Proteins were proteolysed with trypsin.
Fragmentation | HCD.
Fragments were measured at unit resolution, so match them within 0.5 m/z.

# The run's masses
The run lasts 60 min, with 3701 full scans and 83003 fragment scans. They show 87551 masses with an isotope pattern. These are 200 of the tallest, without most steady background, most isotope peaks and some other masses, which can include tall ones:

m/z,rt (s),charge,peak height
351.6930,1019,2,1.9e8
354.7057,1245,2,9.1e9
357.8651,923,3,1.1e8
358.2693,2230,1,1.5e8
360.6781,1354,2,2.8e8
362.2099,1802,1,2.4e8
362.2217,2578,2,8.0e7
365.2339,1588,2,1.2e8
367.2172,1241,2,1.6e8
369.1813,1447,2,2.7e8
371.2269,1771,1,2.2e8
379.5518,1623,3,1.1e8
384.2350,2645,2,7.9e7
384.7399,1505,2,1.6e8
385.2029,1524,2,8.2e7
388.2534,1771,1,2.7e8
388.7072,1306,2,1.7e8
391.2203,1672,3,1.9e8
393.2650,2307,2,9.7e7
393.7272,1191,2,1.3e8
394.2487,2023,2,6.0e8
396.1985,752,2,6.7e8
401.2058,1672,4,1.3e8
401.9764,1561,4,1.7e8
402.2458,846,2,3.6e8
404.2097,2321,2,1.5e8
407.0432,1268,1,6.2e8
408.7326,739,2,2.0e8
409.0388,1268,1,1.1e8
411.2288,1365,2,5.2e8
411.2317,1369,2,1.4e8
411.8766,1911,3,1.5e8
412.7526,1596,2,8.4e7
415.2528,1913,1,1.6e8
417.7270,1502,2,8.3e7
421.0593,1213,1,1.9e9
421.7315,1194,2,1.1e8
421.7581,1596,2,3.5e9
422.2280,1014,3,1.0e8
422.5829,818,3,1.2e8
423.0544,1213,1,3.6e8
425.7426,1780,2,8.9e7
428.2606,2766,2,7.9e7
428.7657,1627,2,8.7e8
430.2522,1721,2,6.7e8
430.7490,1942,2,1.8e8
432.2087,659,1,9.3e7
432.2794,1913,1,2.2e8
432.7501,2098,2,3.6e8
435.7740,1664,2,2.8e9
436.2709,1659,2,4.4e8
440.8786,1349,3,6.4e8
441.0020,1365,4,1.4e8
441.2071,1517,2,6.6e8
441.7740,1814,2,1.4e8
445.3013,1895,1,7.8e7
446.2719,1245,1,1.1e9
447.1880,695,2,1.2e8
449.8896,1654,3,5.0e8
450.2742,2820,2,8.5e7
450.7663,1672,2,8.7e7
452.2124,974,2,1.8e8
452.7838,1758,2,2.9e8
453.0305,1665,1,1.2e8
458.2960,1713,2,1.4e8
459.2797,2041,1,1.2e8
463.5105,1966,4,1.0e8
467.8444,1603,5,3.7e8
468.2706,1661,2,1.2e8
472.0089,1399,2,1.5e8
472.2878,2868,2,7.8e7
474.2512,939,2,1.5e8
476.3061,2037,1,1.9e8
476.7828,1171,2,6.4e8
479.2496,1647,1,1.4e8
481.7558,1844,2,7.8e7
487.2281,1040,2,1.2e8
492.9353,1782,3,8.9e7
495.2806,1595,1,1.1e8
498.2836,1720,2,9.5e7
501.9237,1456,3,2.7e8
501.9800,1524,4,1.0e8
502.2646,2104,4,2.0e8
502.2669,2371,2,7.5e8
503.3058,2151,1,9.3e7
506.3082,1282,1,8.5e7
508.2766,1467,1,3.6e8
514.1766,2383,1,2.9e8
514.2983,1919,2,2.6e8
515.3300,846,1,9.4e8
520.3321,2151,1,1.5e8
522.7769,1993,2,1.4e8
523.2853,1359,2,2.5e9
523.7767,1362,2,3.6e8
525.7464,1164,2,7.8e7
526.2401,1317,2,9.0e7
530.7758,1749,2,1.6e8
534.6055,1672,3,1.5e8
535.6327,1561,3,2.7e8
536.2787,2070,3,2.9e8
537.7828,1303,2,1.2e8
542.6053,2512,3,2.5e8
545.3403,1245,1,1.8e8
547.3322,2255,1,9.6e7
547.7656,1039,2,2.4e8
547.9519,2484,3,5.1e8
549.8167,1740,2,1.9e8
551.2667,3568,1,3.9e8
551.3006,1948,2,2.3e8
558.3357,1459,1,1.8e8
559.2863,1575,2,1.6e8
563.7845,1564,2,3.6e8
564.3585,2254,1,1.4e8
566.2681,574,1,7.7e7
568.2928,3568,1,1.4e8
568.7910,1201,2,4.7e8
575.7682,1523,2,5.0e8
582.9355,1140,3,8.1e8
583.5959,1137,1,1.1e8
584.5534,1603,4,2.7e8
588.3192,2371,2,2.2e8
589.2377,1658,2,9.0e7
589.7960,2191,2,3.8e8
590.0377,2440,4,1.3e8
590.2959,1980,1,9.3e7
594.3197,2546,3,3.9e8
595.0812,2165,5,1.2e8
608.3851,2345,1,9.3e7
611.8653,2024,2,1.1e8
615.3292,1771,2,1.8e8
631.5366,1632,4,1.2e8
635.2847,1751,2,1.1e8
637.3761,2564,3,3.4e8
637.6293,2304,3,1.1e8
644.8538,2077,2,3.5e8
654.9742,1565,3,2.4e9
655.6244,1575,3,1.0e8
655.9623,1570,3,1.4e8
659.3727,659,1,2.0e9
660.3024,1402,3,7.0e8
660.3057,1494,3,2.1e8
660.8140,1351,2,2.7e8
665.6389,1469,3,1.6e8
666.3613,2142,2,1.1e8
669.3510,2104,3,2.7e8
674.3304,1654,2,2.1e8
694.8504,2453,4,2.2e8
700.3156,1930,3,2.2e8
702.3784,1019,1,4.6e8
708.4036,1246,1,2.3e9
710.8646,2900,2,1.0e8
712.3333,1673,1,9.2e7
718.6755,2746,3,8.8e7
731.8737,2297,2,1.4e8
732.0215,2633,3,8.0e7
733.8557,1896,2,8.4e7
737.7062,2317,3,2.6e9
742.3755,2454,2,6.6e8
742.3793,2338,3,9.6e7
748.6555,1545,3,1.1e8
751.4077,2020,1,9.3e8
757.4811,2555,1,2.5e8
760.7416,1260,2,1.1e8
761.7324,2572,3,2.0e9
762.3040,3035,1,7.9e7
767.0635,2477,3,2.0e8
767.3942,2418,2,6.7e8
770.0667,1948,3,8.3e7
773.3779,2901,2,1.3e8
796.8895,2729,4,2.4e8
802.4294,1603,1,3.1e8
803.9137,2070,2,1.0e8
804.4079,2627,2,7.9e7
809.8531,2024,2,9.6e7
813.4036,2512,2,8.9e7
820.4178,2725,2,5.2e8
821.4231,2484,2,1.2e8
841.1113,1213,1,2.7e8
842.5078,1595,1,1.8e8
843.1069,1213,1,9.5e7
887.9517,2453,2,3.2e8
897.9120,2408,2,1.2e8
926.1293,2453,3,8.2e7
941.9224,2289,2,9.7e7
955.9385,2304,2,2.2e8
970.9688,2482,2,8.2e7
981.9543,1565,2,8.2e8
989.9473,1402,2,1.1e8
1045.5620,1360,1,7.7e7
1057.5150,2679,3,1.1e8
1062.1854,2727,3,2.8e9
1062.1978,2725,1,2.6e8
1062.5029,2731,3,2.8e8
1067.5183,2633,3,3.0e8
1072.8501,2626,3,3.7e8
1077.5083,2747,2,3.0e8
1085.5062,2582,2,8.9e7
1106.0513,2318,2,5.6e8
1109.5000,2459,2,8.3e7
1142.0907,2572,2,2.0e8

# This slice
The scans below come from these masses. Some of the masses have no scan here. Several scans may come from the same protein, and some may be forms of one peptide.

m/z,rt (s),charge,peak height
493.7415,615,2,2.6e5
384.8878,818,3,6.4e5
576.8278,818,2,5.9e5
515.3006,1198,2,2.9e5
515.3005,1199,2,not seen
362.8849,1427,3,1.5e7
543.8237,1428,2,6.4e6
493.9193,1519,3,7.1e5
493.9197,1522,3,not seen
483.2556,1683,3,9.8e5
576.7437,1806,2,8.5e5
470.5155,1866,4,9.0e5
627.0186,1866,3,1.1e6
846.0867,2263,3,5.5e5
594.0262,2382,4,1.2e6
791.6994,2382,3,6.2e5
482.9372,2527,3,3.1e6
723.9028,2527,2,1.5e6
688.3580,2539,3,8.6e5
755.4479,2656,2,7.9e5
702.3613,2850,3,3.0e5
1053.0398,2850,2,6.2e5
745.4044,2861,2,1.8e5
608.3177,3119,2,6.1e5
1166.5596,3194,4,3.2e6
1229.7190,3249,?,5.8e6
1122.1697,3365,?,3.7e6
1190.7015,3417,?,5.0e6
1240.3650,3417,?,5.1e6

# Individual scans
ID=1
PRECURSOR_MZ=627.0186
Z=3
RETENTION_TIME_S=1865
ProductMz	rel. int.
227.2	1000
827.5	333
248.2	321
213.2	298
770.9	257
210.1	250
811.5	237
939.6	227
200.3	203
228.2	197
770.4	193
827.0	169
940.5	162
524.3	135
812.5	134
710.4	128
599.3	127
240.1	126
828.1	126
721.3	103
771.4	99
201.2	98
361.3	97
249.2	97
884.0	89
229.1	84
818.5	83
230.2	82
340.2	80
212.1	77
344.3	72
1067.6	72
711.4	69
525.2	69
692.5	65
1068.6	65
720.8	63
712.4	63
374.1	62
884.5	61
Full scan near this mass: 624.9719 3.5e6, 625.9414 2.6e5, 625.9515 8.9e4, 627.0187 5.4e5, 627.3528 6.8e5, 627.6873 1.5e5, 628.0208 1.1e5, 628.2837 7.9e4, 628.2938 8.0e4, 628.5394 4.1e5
Marked peaks: y2 at 248.2, y3 at 361.3, y4 at 524.3, y6 at 710.4, y7 at 811.5, y8 at 939.6, y9 at 1067.6, y10 2+ at 599.3, y12 2+ at 721.3, y13 2+ at 770.4, y14 2+ at 827.0, b2 at 227.2, b3 at 340.2, y3-NH3 at 344.3, y6-H2O at 692.5, y6 iso1 at 711.4
What it could be: {"ILIVEDEKKTGEYLTK": "99%"}

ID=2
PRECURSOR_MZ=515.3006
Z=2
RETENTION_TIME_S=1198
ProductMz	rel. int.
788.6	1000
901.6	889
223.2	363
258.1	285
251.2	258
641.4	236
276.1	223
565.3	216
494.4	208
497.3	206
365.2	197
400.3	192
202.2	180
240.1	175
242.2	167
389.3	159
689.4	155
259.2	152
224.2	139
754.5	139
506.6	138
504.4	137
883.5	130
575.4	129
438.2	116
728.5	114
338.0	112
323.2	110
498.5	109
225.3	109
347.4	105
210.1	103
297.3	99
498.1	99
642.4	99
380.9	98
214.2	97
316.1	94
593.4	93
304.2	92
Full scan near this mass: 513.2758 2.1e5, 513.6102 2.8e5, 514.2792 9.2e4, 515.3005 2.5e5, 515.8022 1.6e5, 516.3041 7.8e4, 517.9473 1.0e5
Marked peaks: y2 at 276.1, y3 at 389.3, y4 at 504.4, y5 at 575.4, y6 at 689.4, y7 at 788.6, y8 at 901.6, b2 at 242.2, b6 at 641.4, b7 at 754.5, b8 at 883.5, b3-H2O at 323.2, a2 at 214.2, parent-H2O 2+ at 506.6, b6 iso1 at 642.4
What it could be: {"KLVNADLEK": "99%"}

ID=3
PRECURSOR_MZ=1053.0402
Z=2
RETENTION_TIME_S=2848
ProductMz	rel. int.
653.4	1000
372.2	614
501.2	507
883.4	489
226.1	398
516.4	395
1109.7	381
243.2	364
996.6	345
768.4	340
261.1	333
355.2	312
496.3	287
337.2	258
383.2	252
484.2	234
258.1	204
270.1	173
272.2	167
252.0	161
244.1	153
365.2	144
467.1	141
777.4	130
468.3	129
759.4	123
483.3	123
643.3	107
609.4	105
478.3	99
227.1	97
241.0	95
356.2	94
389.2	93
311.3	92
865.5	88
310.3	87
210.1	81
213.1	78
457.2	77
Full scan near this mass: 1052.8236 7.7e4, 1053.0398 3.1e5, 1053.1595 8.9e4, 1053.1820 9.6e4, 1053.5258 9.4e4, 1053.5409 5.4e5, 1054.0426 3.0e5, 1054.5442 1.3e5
Marked peaks: y4 at 516.4, y5 at 653.4, y6 at 768.4, y9 at 1109.7, b2 at 244.1, b3 at 372.2, b4 at 501.2, y2-H2O at 270.1, b2-H2O at 226.1, b3-NH3 at 355.2, b4-H2O at 483.3, b4-NH3 at 484.2, b8-H2O at 865.5, y7 or b8 at 883.4, y8 or b9 at 996.6, b3-NH3 iso1 at 356.2
What it could be: {"(ac)-SNQEPATILLIDDHPMLR": "99%"}

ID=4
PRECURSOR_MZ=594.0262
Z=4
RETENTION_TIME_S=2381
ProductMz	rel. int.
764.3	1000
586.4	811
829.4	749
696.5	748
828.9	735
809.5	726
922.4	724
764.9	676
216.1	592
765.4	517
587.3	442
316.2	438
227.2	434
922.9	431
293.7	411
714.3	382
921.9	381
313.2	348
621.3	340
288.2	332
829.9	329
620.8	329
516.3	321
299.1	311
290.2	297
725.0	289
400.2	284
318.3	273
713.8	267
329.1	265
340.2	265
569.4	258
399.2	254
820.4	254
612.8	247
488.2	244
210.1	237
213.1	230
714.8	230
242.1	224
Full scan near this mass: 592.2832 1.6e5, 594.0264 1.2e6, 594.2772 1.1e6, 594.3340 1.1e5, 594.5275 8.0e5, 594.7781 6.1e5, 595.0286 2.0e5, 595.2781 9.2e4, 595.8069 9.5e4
Marked peaks: y5 at 586.4, y5 2+ at 293.7, y10 2+ at 620.8, y11 2+ at 714.3, y12 2+ at 764.3, y13 2+ at 828.9, y14 2+ at 922.4, b3 at 313.2, b4 at 400.2, y5-NH3 at 569.4
What it could be: {"ALQSMWETWQEMHEPGTRR": "99%"}

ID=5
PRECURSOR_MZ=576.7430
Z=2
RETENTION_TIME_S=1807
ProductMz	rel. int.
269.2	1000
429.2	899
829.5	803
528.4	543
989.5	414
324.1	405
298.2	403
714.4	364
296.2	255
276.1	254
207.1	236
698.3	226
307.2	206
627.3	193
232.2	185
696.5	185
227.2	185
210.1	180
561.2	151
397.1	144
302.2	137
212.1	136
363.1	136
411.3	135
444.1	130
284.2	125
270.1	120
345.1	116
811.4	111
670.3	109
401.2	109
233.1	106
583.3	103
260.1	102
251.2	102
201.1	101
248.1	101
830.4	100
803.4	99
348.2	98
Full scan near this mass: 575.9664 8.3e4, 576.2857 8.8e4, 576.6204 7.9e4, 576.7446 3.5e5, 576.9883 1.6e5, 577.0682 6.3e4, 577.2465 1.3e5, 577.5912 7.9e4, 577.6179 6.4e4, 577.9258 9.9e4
Marked peaks: y2 at 269.2, y3 at 429.2, y4 at 528.4, y5 at 627.3, y6 at 714.4, y7 at 829.5, y8 at 989.5, b2 at 324.1, y2-H2O at 251.2, y7-H2O at 811.4, a2 at 296.2, y3-H2O or a3 at 411.3, y7 iso1 at 830.4
What it could be: {"YC(cam)DSVVC(cam)HI": "99%"}

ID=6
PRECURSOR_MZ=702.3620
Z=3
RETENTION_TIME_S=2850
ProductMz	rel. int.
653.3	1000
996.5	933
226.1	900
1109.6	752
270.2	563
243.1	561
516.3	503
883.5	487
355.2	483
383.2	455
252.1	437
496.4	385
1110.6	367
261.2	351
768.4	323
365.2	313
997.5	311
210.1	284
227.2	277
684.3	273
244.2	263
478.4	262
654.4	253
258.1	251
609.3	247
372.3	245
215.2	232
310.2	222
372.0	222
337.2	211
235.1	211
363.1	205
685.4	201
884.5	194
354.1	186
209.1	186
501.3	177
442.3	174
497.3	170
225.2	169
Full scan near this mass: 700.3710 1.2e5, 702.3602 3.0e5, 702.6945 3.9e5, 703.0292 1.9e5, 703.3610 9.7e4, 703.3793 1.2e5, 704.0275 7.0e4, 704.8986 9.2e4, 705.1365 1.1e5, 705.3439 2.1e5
Same neutral mass as scan 3, in a different charge state and at about the same time. Shared peaks include scan 3's b3, b4, y4, y5 and y6.
Marked peaks: y3 2+ at 210.1, y4 at 516.3, y5 at 653.3, y6 at 768.4, b3 at 372.3, b4 at 501.3, y2-H2O at 270.2, b2-H2O at 226.1, b3-NH3 at 355.2, y7 2+ or b8 2+ at 442.3, y7 or b8 at 883.5, y8 or b9 at 996.5, y9 or b10 at 1109.6, y5 iso1 at 654.4
What it could be: {"(ac)-SNQEPATILLIDDHPMLR": "99%"}

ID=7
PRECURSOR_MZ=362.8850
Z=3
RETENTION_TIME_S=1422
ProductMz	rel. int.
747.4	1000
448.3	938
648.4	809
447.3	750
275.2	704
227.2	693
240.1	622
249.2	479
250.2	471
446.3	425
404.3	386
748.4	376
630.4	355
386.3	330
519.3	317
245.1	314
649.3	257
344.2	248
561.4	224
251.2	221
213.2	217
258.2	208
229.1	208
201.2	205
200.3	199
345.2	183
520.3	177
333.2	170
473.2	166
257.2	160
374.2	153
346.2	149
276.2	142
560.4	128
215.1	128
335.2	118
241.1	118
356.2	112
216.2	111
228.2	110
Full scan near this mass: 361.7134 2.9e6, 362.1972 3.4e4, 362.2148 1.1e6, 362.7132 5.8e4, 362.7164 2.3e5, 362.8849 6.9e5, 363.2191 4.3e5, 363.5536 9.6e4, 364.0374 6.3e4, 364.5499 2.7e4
Relative to scan 1, the neutral mass is about 792.40 Da lighter. Shared peaks include that scan's b2. Shifted by that mass, divided by the ion's charge: scan 1's y9 to 275.2 (y2 here), y13 2+ to 374.2 (y6 2+ here).
Marked peaks: y2 at 275.2, y3 at 404.3, y4 at 519.3, y5 at 648.4, y6 at 747.4, y6 2+ at 374.2, b2 at 227.2, y2-H2O at 257.2, y2-NH3 at 258.2, b6-H2O 2+ at 333.2, y5 iso1 at 649.3, y6 iso1 at 748.4
What it could be: {"ILIVEDEKK": "99%"}

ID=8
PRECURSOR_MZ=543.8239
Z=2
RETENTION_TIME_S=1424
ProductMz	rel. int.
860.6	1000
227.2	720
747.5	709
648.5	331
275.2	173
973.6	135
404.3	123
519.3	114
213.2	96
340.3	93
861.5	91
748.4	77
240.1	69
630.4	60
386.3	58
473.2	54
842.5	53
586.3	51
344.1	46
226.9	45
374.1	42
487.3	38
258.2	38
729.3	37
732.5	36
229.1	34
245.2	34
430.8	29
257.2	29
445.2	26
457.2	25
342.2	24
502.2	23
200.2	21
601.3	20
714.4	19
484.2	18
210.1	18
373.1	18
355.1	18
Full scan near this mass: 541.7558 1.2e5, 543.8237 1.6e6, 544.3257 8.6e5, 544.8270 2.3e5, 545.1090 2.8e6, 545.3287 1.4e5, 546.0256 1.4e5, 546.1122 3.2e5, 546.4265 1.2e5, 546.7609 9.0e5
Same neutral mass as scan 7, at another charge and at about the same time. The peaks in common include that scan's b2, y2, y3, y4, y5 and y6.
Marked peaks: y2 at 275.2, y3 at 404.3, y4 at 519.3, y5 at 648.5, y6 at 747.5, y7 at 860.6, y7 2+ at 430.8, y8 at 973.6, y8 2+ at 487.3, b2 at 227.2, b3 at 340.3, y2-H2O at 257.2, y2-NH3 at 258.2, y3-H2O at 386.3, y4-NH3 at 502.2, y5-H2O at 630.4, y6-H2O at 729.3, y7-H2O at 842.5, y6 iso1 at 748.4, y7 iso1 at 861.5
What it could be: {"ILIVEDEKK": "99%"}

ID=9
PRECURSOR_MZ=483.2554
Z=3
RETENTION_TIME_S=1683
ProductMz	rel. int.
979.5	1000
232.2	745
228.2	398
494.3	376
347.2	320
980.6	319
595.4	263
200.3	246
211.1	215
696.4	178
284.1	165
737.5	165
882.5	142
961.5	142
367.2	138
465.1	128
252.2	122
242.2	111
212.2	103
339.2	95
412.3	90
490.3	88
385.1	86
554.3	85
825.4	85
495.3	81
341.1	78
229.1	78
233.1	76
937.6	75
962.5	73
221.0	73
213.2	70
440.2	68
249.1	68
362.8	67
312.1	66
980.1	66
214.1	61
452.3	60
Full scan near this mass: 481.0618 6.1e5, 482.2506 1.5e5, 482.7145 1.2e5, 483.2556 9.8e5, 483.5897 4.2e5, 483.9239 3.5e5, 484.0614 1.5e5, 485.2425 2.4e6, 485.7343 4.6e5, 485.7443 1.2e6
Marked peaks: y2 at 232.2, y3 at 347.2, y4 at 494.3, y5 at 595.4, y6 at 696.4, y7 at 825.4, y8 at 882.5, y9 at 979.5, y9 2+ at 490.3, y10 2+ at 554.3, b2 at 228.2, b3 at 341.1, b6 2+ at 312.1, y9-H2O at 961.5, b2-NH3 at 211.1, b4-NH3 at 452.3, b9-NH3 at 937.6, a2 at 200.3, y4 iso1 at 495.3
What it could be: {"LNIKPGQ(deam)TTFDGR": "98%"}

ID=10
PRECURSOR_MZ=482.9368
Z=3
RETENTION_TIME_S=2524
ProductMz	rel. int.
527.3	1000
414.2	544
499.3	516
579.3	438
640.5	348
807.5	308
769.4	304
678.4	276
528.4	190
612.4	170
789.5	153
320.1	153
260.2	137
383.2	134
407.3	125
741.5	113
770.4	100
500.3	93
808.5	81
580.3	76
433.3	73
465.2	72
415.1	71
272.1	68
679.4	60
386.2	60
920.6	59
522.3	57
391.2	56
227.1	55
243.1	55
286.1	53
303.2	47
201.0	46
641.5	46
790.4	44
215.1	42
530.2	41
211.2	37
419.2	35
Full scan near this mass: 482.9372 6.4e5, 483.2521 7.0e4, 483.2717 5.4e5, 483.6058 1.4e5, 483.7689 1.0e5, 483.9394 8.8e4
Marked peaks: y2 at 260.2, y3 at 407.3, y4 at 522.3, y5 at 579.3, y6 at 678.4, y7 at 807.5, y8 at 920.6, b2 at 286.1, b3 at 414.2, b4 at 527.3, b5 at 640.5, b6 at 769.4, y2-NH3 at 243.1, a3 at 386.2, a4 at 499.3, a5 at 612.4, a6 at 741.5, b3 iso1 at 415.1, b4 iso1 at 528.4, y5 iso1 at 580.3, b5 iso1 at 641.5, y6 iso1 at 679.4, b6 iso1 at 770.4, y7 iso1 at 808.5
What it could be: {"REQLLEVGDFLK": "99%"}

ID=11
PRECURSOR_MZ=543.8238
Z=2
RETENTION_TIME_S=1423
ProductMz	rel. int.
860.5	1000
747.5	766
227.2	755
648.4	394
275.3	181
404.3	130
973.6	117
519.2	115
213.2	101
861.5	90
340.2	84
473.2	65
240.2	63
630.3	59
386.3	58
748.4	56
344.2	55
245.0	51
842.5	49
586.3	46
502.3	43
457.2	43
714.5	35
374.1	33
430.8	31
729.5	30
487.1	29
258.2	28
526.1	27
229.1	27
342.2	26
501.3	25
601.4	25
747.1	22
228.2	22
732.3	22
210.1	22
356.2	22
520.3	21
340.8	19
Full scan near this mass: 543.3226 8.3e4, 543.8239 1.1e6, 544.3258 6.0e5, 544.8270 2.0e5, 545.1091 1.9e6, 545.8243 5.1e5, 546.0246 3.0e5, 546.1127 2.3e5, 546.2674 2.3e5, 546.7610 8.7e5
The same neutral mass as scan 7, at another charge and at about the same time. Recurring here: that scan's b2, y2, y3, y4, y5 and y6.
Marked peaks: y2 at 275.3, y3 at 404.3, y4 at 519.2, y5 at 648.4, y6 at 747.5, y7 at 860.5, y7 2+ at 430.8, y8 at 973.6, b2 at 227.2, b3 at 340.2, y2-NH3 at 258.2, y3-H2O at 386.3, y4-H2O at 501.3, y4-NH3 at 502.3, y5-H2O at 630.3, y6-H2O at 729.5, y7-H2O at 842.5, y4 iso1 at 520.3, y6 iso1 at 748.4, y7 iso1 at 861.5
What it could be: {"ILIVEDEKK": "99%"}

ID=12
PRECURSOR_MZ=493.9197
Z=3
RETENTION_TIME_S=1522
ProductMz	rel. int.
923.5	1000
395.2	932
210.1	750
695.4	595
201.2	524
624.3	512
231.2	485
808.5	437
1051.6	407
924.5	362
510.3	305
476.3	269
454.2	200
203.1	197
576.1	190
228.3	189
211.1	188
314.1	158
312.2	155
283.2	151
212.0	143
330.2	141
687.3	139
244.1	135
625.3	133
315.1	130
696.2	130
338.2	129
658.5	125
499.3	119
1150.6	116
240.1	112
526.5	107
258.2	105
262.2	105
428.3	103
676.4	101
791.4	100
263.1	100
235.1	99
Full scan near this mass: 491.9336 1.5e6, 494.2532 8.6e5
Marked peaks: y2 at 338.2, y3 at 395.2, y4 at 510.3, y5 at 624.3, y6 at 695.4, y7 at 808.5, y8 at 923.5, y9 at 1051.6, y9 2+ at 526.5, y10 at 1150.6, y10 2+ at 576.1, b2 at 201.2, b3 at 330.2, y7-NH3 at 791.4, b3-H2O at 312.2, y5 iso1 at 625.3, y6 iso1 at 696.2, y8 iso1 at 924.5
What it could be: {"VTQ(deam)VKDLANDGYR": "85%", "VTQVKDLANDGYR as its M+1 isotope": "5%"}

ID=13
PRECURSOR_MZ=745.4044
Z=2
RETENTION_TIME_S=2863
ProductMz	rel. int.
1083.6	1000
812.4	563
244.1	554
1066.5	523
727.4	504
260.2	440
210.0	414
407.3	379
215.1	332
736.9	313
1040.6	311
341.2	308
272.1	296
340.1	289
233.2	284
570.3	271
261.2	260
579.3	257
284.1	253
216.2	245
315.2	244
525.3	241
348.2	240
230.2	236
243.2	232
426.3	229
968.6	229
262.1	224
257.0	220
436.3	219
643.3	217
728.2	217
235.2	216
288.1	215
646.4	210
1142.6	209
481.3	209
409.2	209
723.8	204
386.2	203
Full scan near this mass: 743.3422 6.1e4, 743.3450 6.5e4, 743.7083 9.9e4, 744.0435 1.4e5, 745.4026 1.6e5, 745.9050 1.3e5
Marked peaks: y2 at 260.2, y3 at 407.3, y5 at 579.3, b4 at 570.3, b6 at 812.4, b8 at 968.6, b9 at 1083.6, y2-NH3 at 243.2, b9-NH3 at 1066.5, parent-H2O 2+ at 736.9
What it could be: {"(carb)-REQLLEVGDFLK": "45%"}

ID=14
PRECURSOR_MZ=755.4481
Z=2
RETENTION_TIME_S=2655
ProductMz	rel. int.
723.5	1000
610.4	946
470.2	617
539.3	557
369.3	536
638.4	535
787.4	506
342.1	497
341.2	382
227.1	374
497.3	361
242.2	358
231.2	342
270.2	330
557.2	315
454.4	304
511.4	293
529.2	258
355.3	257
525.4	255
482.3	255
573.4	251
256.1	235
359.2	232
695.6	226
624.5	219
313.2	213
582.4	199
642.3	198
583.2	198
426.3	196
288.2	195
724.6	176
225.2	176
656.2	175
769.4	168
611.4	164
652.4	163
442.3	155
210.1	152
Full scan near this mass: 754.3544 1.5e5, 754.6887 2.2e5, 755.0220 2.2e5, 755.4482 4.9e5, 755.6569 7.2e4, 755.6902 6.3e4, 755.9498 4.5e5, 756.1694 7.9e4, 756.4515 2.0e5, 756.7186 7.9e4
Marked peaks: y2 at 231.2, y7 at 787.4, b2 at 242.2, b3 at 355.3, b4 at 454.4, b5 at 511.4, b6 at 610.4, b7 at 723.5, y7-H2O at 769.4, b2-NH3 at 225.2, a4 at 426.3, a6 at 582.4, a7 at 695.6, b6 iso1 at 611.4, b7 iso1 at 724.6
What it could be: {"IKLVGVIPEDQSVL": "99%"}

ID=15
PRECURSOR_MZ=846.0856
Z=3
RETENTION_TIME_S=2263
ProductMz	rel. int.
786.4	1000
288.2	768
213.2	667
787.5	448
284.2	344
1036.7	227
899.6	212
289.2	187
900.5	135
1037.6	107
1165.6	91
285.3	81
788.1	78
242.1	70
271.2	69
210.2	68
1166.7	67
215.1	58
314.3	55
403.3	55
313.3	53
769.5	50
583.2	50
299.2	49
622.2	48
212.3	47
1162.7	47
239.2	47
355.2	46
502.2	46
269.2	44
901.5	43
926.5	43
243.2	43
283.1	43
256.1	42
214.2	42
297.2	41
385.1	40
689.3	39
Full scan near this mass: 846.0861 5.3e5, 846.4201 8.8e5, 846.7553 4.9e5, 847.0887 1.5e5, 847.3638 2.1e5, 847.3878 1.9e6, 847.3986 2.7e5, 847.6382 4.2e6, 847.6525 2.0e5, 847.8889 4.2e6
Marked peaks: y2 at 288.2, y3 at 403.3, y6 at 689.3, y7 at 786.4, y8 at 899.6, y9 at 1036.7, y10 at 1165.6, y22 2+ at 1162.7, b2 at 213.2, b3 at 284.2, b4 at 355.2, y2-NH3 at 271.2, a3 at 256.1, y8 iso1 at 900.5, y9 iso1 at 1037.6, y10 iso1 at 1166.7
What it could be: {"VIAAGNGCTDDLQLEHLPANTDIR": "99%"}

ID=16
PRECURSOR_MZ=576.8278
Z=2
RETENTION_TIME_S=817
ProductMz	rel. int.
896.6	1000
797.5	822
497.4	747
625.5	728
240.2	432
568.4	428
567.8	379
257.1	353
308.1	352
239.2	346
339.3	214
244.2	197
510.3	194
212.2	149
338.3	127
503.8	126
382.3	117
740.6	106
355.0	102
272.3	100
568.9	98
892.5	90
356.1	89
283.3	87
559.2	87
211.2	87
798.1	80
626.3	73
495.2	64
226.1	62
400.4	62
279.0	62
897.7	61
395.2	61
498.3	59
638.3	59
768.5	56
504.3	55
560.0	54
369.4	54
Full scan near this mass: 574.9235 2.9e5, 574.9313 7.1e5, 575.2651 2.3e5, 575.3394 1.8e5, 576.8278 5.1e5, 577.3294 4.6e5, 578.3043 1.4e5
Marked peaks: y2 at 244.2, y3 at 400.4, y4 at 497.4, y5 at 625.5, y6 at 740.6, y7 at 797.5, y8 at 896.6, b2 at 257.1, y2-H2O at 226.1, y3-H2O at 382.3, b2-H2O at 239.2, b2-NH3 at 240.2, b3-H2O at 338.3, b3-NH3 at 339.3, b4-H2O at 395.2, b5-H2O at 510.3, b6-H2O at 638.3, b8-NH3 at 892.5, b9 2+ or y9-H2O 2+ at 503.8, parent-H2O 2+ at 567.8, y4 iso1 at 498.3, y5 iso1 at 626.3, y8 iso1 at 897.7
What it could be: {"QQVGDKPRPK": "99%"}

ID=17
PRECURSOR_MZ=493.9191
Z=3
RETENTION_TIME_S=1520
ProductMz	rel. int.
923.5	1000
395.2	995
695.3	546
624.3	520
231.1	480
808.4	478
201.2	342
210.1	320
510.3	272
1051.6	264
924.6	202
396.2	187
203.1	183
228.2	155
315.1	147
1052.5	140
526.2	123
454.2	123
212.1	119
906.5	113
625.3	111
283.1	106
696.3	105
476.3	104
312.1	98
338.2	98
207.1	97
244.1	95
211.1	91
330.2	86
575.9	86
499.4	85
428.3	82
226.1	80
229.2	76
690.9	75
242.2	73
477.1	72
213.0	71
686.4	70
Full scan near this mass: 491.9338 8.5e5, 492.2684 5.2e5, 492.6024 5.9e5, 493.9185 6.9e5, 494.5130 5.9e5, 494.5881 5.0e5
Same precursor as scan 12 and at about the same time. The peaks in common include scan 12's y4, y5, y6, y7, y8, y9, y9 2+ and y10 2+.
Marked peaks: y2 at 338.2, y3 at 395.2, y4 at 510.3, y5 at 624.3, y6 at 695.3, y7 at 808.4, y8 at 923.5, y9 at 1051.6, y9 2+ at 526.2, y10 2+ at 575.9, y12 2+ at 690.9, b2 at 201.2, b3 at 330.2, y8-NH3 at 906.5, b3-H2O at 312.1, y3 iso1 at 396.2, y5 iso1 at 625.3, y6 iso1 at 696.3, y8 iso1 at 924.6, y9 iso1 at 1052.5
What it could be: {"VTQ(deam)VKDLANDGYR": "98%"}

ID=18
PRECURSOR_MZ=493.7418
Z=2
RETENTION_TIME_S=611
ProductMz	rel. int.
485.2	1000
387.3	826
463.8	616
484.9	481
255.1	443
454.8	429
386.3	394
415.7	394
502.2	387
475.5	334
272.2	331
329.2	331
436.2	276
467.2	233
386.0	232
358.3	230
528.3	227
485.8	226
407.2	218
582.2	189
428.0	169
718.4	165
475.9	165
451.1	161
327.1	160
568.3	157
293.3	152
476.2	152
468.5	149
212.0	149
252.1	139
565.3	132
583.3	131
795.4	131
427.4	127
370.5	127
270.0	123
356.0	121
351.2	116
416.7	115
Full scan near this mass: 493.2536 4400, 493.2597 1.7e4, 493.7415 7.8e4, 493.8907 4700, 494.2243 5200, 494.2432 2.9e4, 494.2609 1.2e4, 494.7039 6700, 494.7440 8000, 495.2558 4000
Marked peaks: y3 at 329.2, y7 2+ at 436.2, b3 at 387.3, b4 at 502.2, y5-H2O at 582.2, b7-NH3 at 795.4, b2-NH3 or y2-NH3 at 255.1, y2 or b2 at 272.2, y6 2+ or b6 2+ at 358.3, parent-H2O 2+ at 484.9
What it could be: {"DRDDRGPR": "99%"}

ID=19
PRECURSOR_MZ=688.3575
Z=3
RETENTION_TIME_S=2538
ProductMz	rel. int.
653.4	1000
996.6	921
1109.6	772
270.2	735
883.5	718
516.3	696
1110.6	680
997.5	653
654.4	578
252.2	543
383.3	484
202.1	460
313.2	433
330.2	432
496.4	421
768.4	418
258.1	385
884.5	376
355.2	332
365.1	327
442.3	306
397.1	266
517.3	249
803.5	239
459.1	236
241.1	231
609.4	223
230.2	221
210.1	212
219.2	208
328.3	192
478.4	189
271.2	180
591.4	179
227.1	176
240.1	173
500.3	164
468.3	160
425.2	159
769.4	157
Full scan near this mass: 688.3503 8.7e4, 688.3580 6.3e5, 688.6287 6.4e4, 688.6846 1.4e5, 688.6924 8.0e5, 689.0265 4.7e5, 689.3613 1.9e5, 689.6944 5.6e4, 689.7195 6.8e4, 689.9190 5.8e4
Compared with scan 6, the neutral mass is about 42.01 Da lighter. Shared peaks include that scan's y3 2+, y4, y5 and y6. Moved by the same mass: scan 6's b3 to 330.2, b4 to 459.1.
Marked peaks: y3 2+ at 210.1, y4 at 516.3, y5 at 653.4, y6 at 768.4, y7 at 883.5, y8 at 996.6, y9 at 1109.6, b2 at 202.1, b3 at 330.2, b4 at 459.1, b4 2+ at 230.2, y2-H2O at 270.2, b3-NH3 at 313.2, y7 2+ or b4-NH3 at 442.3, y4 iso1 at 517.3, y6 iso1 at 769.4, y7 iso1 at 884.5, y8 iso1 at 997.5, y9 iso1 at 1110.6
What it could be: {"SNQEPATILLIDDHPMLR": "99%"}

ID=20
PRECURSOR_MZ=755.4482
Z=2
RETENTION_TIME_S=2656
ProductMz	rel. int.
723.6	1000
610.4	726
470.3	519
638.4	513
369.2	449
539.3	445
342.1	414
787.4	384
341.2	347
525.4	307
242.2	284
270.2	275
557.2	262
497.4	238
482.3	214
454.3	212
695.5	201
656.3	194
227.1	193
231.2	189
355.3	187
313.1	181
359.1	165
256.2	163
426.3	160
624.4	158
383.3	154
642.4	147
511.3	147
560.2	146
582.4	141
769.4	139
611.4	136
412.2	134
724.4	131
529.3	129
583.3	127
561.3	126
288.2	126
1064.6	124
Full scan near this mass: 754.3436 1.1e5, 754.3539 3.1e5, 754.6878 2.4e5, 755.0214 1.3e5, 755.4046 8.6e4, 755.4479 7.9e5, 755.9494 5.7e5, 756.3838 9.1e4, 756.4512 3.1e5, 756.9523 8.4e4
The same precursor as scan 14 and at about the same time. Shared peaks include scan 14's b2, b3, b4, b5, b6, b7, y2 and y7.
Marked peaks: y2 at 231.2, y5 at 561.3, y7 at 787.4, b2 at 242.2, b3 at 355.3, b4 at 454.3, b5 at 511.3, b6 at 610.4, b7 at 723.6, b10 at 1064.6, y7-H2O at 769.4, a6 at 582.4, a7 at 695.5, b6 iso1 at 611.4, b7 iso1 at 724.4
What it could be: {"IKLVGVIPEDQSVL": "99%"}

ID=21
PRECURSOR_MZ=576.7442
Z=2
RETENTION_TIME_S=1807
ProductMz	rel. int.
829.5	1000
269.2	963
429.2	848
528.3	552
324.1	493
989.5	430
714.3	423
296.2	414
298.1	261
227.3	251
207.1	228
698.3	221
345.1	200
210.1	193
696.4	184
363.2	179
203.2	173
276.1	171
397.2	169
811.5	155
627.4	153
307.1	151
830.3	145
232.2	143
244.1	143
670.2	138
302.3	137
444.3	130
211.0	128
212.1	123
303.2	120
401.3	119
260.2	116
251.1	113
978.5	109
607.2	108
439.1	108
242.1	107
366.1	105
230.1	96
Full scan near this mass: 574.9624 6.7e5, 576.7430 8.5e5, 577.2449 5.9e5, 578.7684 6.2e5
The same precursor as scan 5 and at about the same time. The peaks in common include that scan's b2, y2, y3, y4, y5, y6, y7 and y8.
Marked peaks: y2 at 269.2, y3 at 429.2, y4 at 528.3, y5 at 627.4, y6 at 714.3, y7 at 829.5, y8 at 989.5, b2 at 324.1, b3 at 439.1, y2-H2O at 251.1, y6-H2O at 696.4, b5-H2O at 607.2, a2 at 296.2, y7 iso1 at 830.3
What it could be: {"YC(cam)DSVVC(cam)HI": "99%"}

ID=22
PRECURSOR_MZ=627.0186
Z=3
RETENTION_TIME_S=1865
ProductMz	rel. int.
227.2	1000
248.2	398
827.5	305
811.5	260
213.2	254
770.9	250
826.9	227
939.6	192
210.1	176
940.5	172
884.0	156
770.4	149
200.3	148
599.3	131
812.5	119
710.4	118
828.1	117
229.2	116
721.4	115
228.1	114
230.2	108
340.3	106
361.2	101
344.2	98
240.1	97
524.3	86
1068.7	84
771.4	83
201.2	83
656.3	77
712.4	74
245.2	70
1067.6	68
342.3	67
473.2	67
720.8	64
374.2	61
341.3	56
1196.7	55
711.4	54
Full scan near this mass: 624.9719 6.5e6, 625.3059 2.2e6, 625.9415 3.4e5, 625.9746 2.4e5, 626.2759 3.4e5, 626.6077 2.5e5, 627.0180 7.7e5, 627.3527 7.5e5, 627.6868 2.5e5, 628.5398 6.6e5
The same precursor as scan 1 and at about the same time. Shared peaks include scan 1's y2, y3, y4, y6, y7, y8, y9 and y14 2+.
Marked peaks: y2 at 248.2, y3 at 361.2, y4 at 524.3, y6 at 710.4, y7 at 811.5, y8 at 939.6, y9 at 1067.6, y10 at 1196.7, y11 2+ at 656.3, y12 2+ at 720.8, y13 2+ at 770.9, y14 2+ at 826.9, b2 at 227.2, b3 at 340.3, b6 2+ at 342.3, b9 at 1068.7, y3-NH3 at 344.2, y6 iso1 at 711.4
What it could be: {"ILIVEDEKKTGEYLTK": "99%"}

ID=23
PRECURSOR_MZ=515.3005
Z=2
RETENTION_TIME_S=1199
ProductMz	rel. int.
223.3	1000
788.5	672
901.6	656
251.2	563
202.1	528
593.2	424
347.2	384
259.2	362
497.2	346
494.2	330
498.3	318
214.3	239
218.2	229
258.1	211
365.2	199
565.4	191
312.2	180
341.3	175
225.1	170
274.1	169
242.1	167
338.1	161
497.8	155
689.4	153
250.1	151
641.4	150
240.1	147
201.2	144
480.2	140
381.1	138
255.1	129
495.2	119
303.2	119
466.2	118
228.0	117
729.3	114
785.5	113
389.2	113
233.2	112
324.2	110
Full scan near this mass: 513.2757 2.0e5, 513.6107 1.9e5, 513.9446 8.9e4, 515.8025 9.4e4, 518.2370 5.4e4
Same precursor as scan 2 and at about the same time. Shared peaks include that scan's b2, b6, y3, y6, y7 and y8.
Marked peaks: y3 at 389.2, y6 at 689.4, y7 at 788.5, y8 at 901.6, b2 at 242.1, b3 at 341.3, b6 at 641.4, y2-NH3 at 259.2, a2 at 214.3
What it could be: {"KLVNADLEK": "99%"}

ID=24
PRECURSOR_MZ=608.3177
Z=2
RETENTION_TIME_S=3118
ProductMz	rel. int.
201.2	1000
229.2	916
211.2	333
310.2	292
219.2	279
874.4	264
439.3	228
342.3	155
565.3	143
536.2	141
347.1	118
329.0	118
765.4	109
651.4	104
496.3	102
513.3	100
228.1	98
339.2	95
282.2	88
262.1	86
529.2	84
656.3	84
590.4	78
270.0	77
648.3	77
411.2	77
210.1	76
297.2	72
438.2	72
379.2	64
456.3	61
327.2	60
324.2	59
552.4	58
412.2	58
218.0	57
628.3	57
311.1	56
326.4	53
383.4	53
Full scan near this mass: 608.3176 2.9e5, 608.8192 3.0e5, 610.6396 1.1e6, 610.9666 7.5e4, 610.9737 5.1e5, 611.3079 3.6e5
Marked peaks: y2 at 219.2, y3 at 379.2, y5 at 565.3, y8 at 874.4, b2 at 229.2, b3 at 342.3, b4 at 439.3, b5 at 552.4, b6 at 651.4, b2-H2O at 211.2, b3-H2O at 324.2, a2 at 201.2, a4 at 411.2
What it could be: {"DLLPLVEGC(cam)TV": "99%"}

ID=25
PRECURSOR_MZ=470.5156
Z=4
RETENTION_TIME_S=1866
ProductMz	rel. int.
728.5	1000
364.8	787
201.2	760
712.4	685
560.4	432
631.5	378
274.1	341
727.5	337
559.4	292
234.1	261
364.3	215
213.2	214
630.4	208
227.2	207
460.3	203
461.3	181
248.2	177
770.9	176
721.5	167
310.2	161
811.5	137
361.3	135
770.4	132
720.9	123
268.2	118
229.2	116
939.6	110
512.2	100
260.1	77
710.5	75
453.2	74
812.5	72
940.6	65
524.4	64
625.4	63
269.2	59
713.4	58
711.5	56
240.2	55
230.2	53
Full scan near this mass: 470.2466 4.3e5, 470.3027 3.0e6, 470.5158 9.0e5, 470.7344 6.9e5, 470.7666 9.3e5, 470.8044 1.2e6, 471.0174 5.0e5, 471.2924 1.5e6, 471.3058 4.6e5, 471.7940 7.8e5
Same neutral mass as scan 1, at another charge and at about the same time. The peaks in common include scan 1's y2, y3, y4, y6, y7, y8, y12 2+ and y13 2+.
Marked peaks: y2 at 248.2, y3 at 361.3, y4 at 524.4, y6 at 710.5, y7 at 811.5, y8 at 939.6, y12 2+ at 720.9, y13 2+ at 770.4, b2 at 227.2
What it could be: {"ILIVEDEKKTGEYLTK": "99%"}

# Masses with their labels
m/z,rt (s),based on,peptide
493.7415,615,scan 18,DRDDRGPR
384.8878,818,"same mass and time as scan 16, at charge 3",QQVGDKPRPK
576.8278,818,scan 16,QQVGDKPRPK
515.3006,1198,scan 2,KLVNADLEK
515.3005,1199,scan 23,KLVNADLEK
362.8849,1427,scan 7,ILIVEDEKK
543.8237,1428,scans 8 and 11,ILIVEDEKK
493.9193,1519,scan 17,VTQ(deam)VKDLANDGYR
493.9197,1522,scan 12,VTQ(deam)VKDLANDGYR
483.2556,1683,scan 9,LNIKPGQ(deam)TTFDGR
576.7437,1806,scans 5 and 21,YC(cam)DSVVC(cam)HI
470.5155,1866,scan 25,ILIVEDEKKTGEYLTK
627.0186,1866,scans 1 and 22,ILIVEDEKKTGEYLTK
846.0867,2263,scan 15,VIAAGNGCTDDLQLEHLPANTDIR
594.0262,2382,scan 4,ALQSMWETWQEMHEPGTRR
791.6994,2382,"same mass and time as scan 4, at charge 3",ALQSMWETWQEMHEPGTRR
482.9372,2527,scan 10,REQLLEVGDFLK
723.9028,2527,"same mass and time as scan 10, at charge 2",REQLLEVGDFLK
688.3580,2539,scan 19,SNQEPATILLIDDHPMLR
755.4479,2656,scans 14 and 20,IKLVGVIPEDQSVL
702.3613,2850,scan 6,(ac)-SNQEPATILLIDDHPMLR
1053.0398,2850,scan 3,(ac)-SNQEPATILLIDDHPMLR
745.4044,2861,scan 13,(carb)-REQLLEVGDFLK (only a guess)
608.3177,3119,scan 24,DLLPLVEGC(cam)TV
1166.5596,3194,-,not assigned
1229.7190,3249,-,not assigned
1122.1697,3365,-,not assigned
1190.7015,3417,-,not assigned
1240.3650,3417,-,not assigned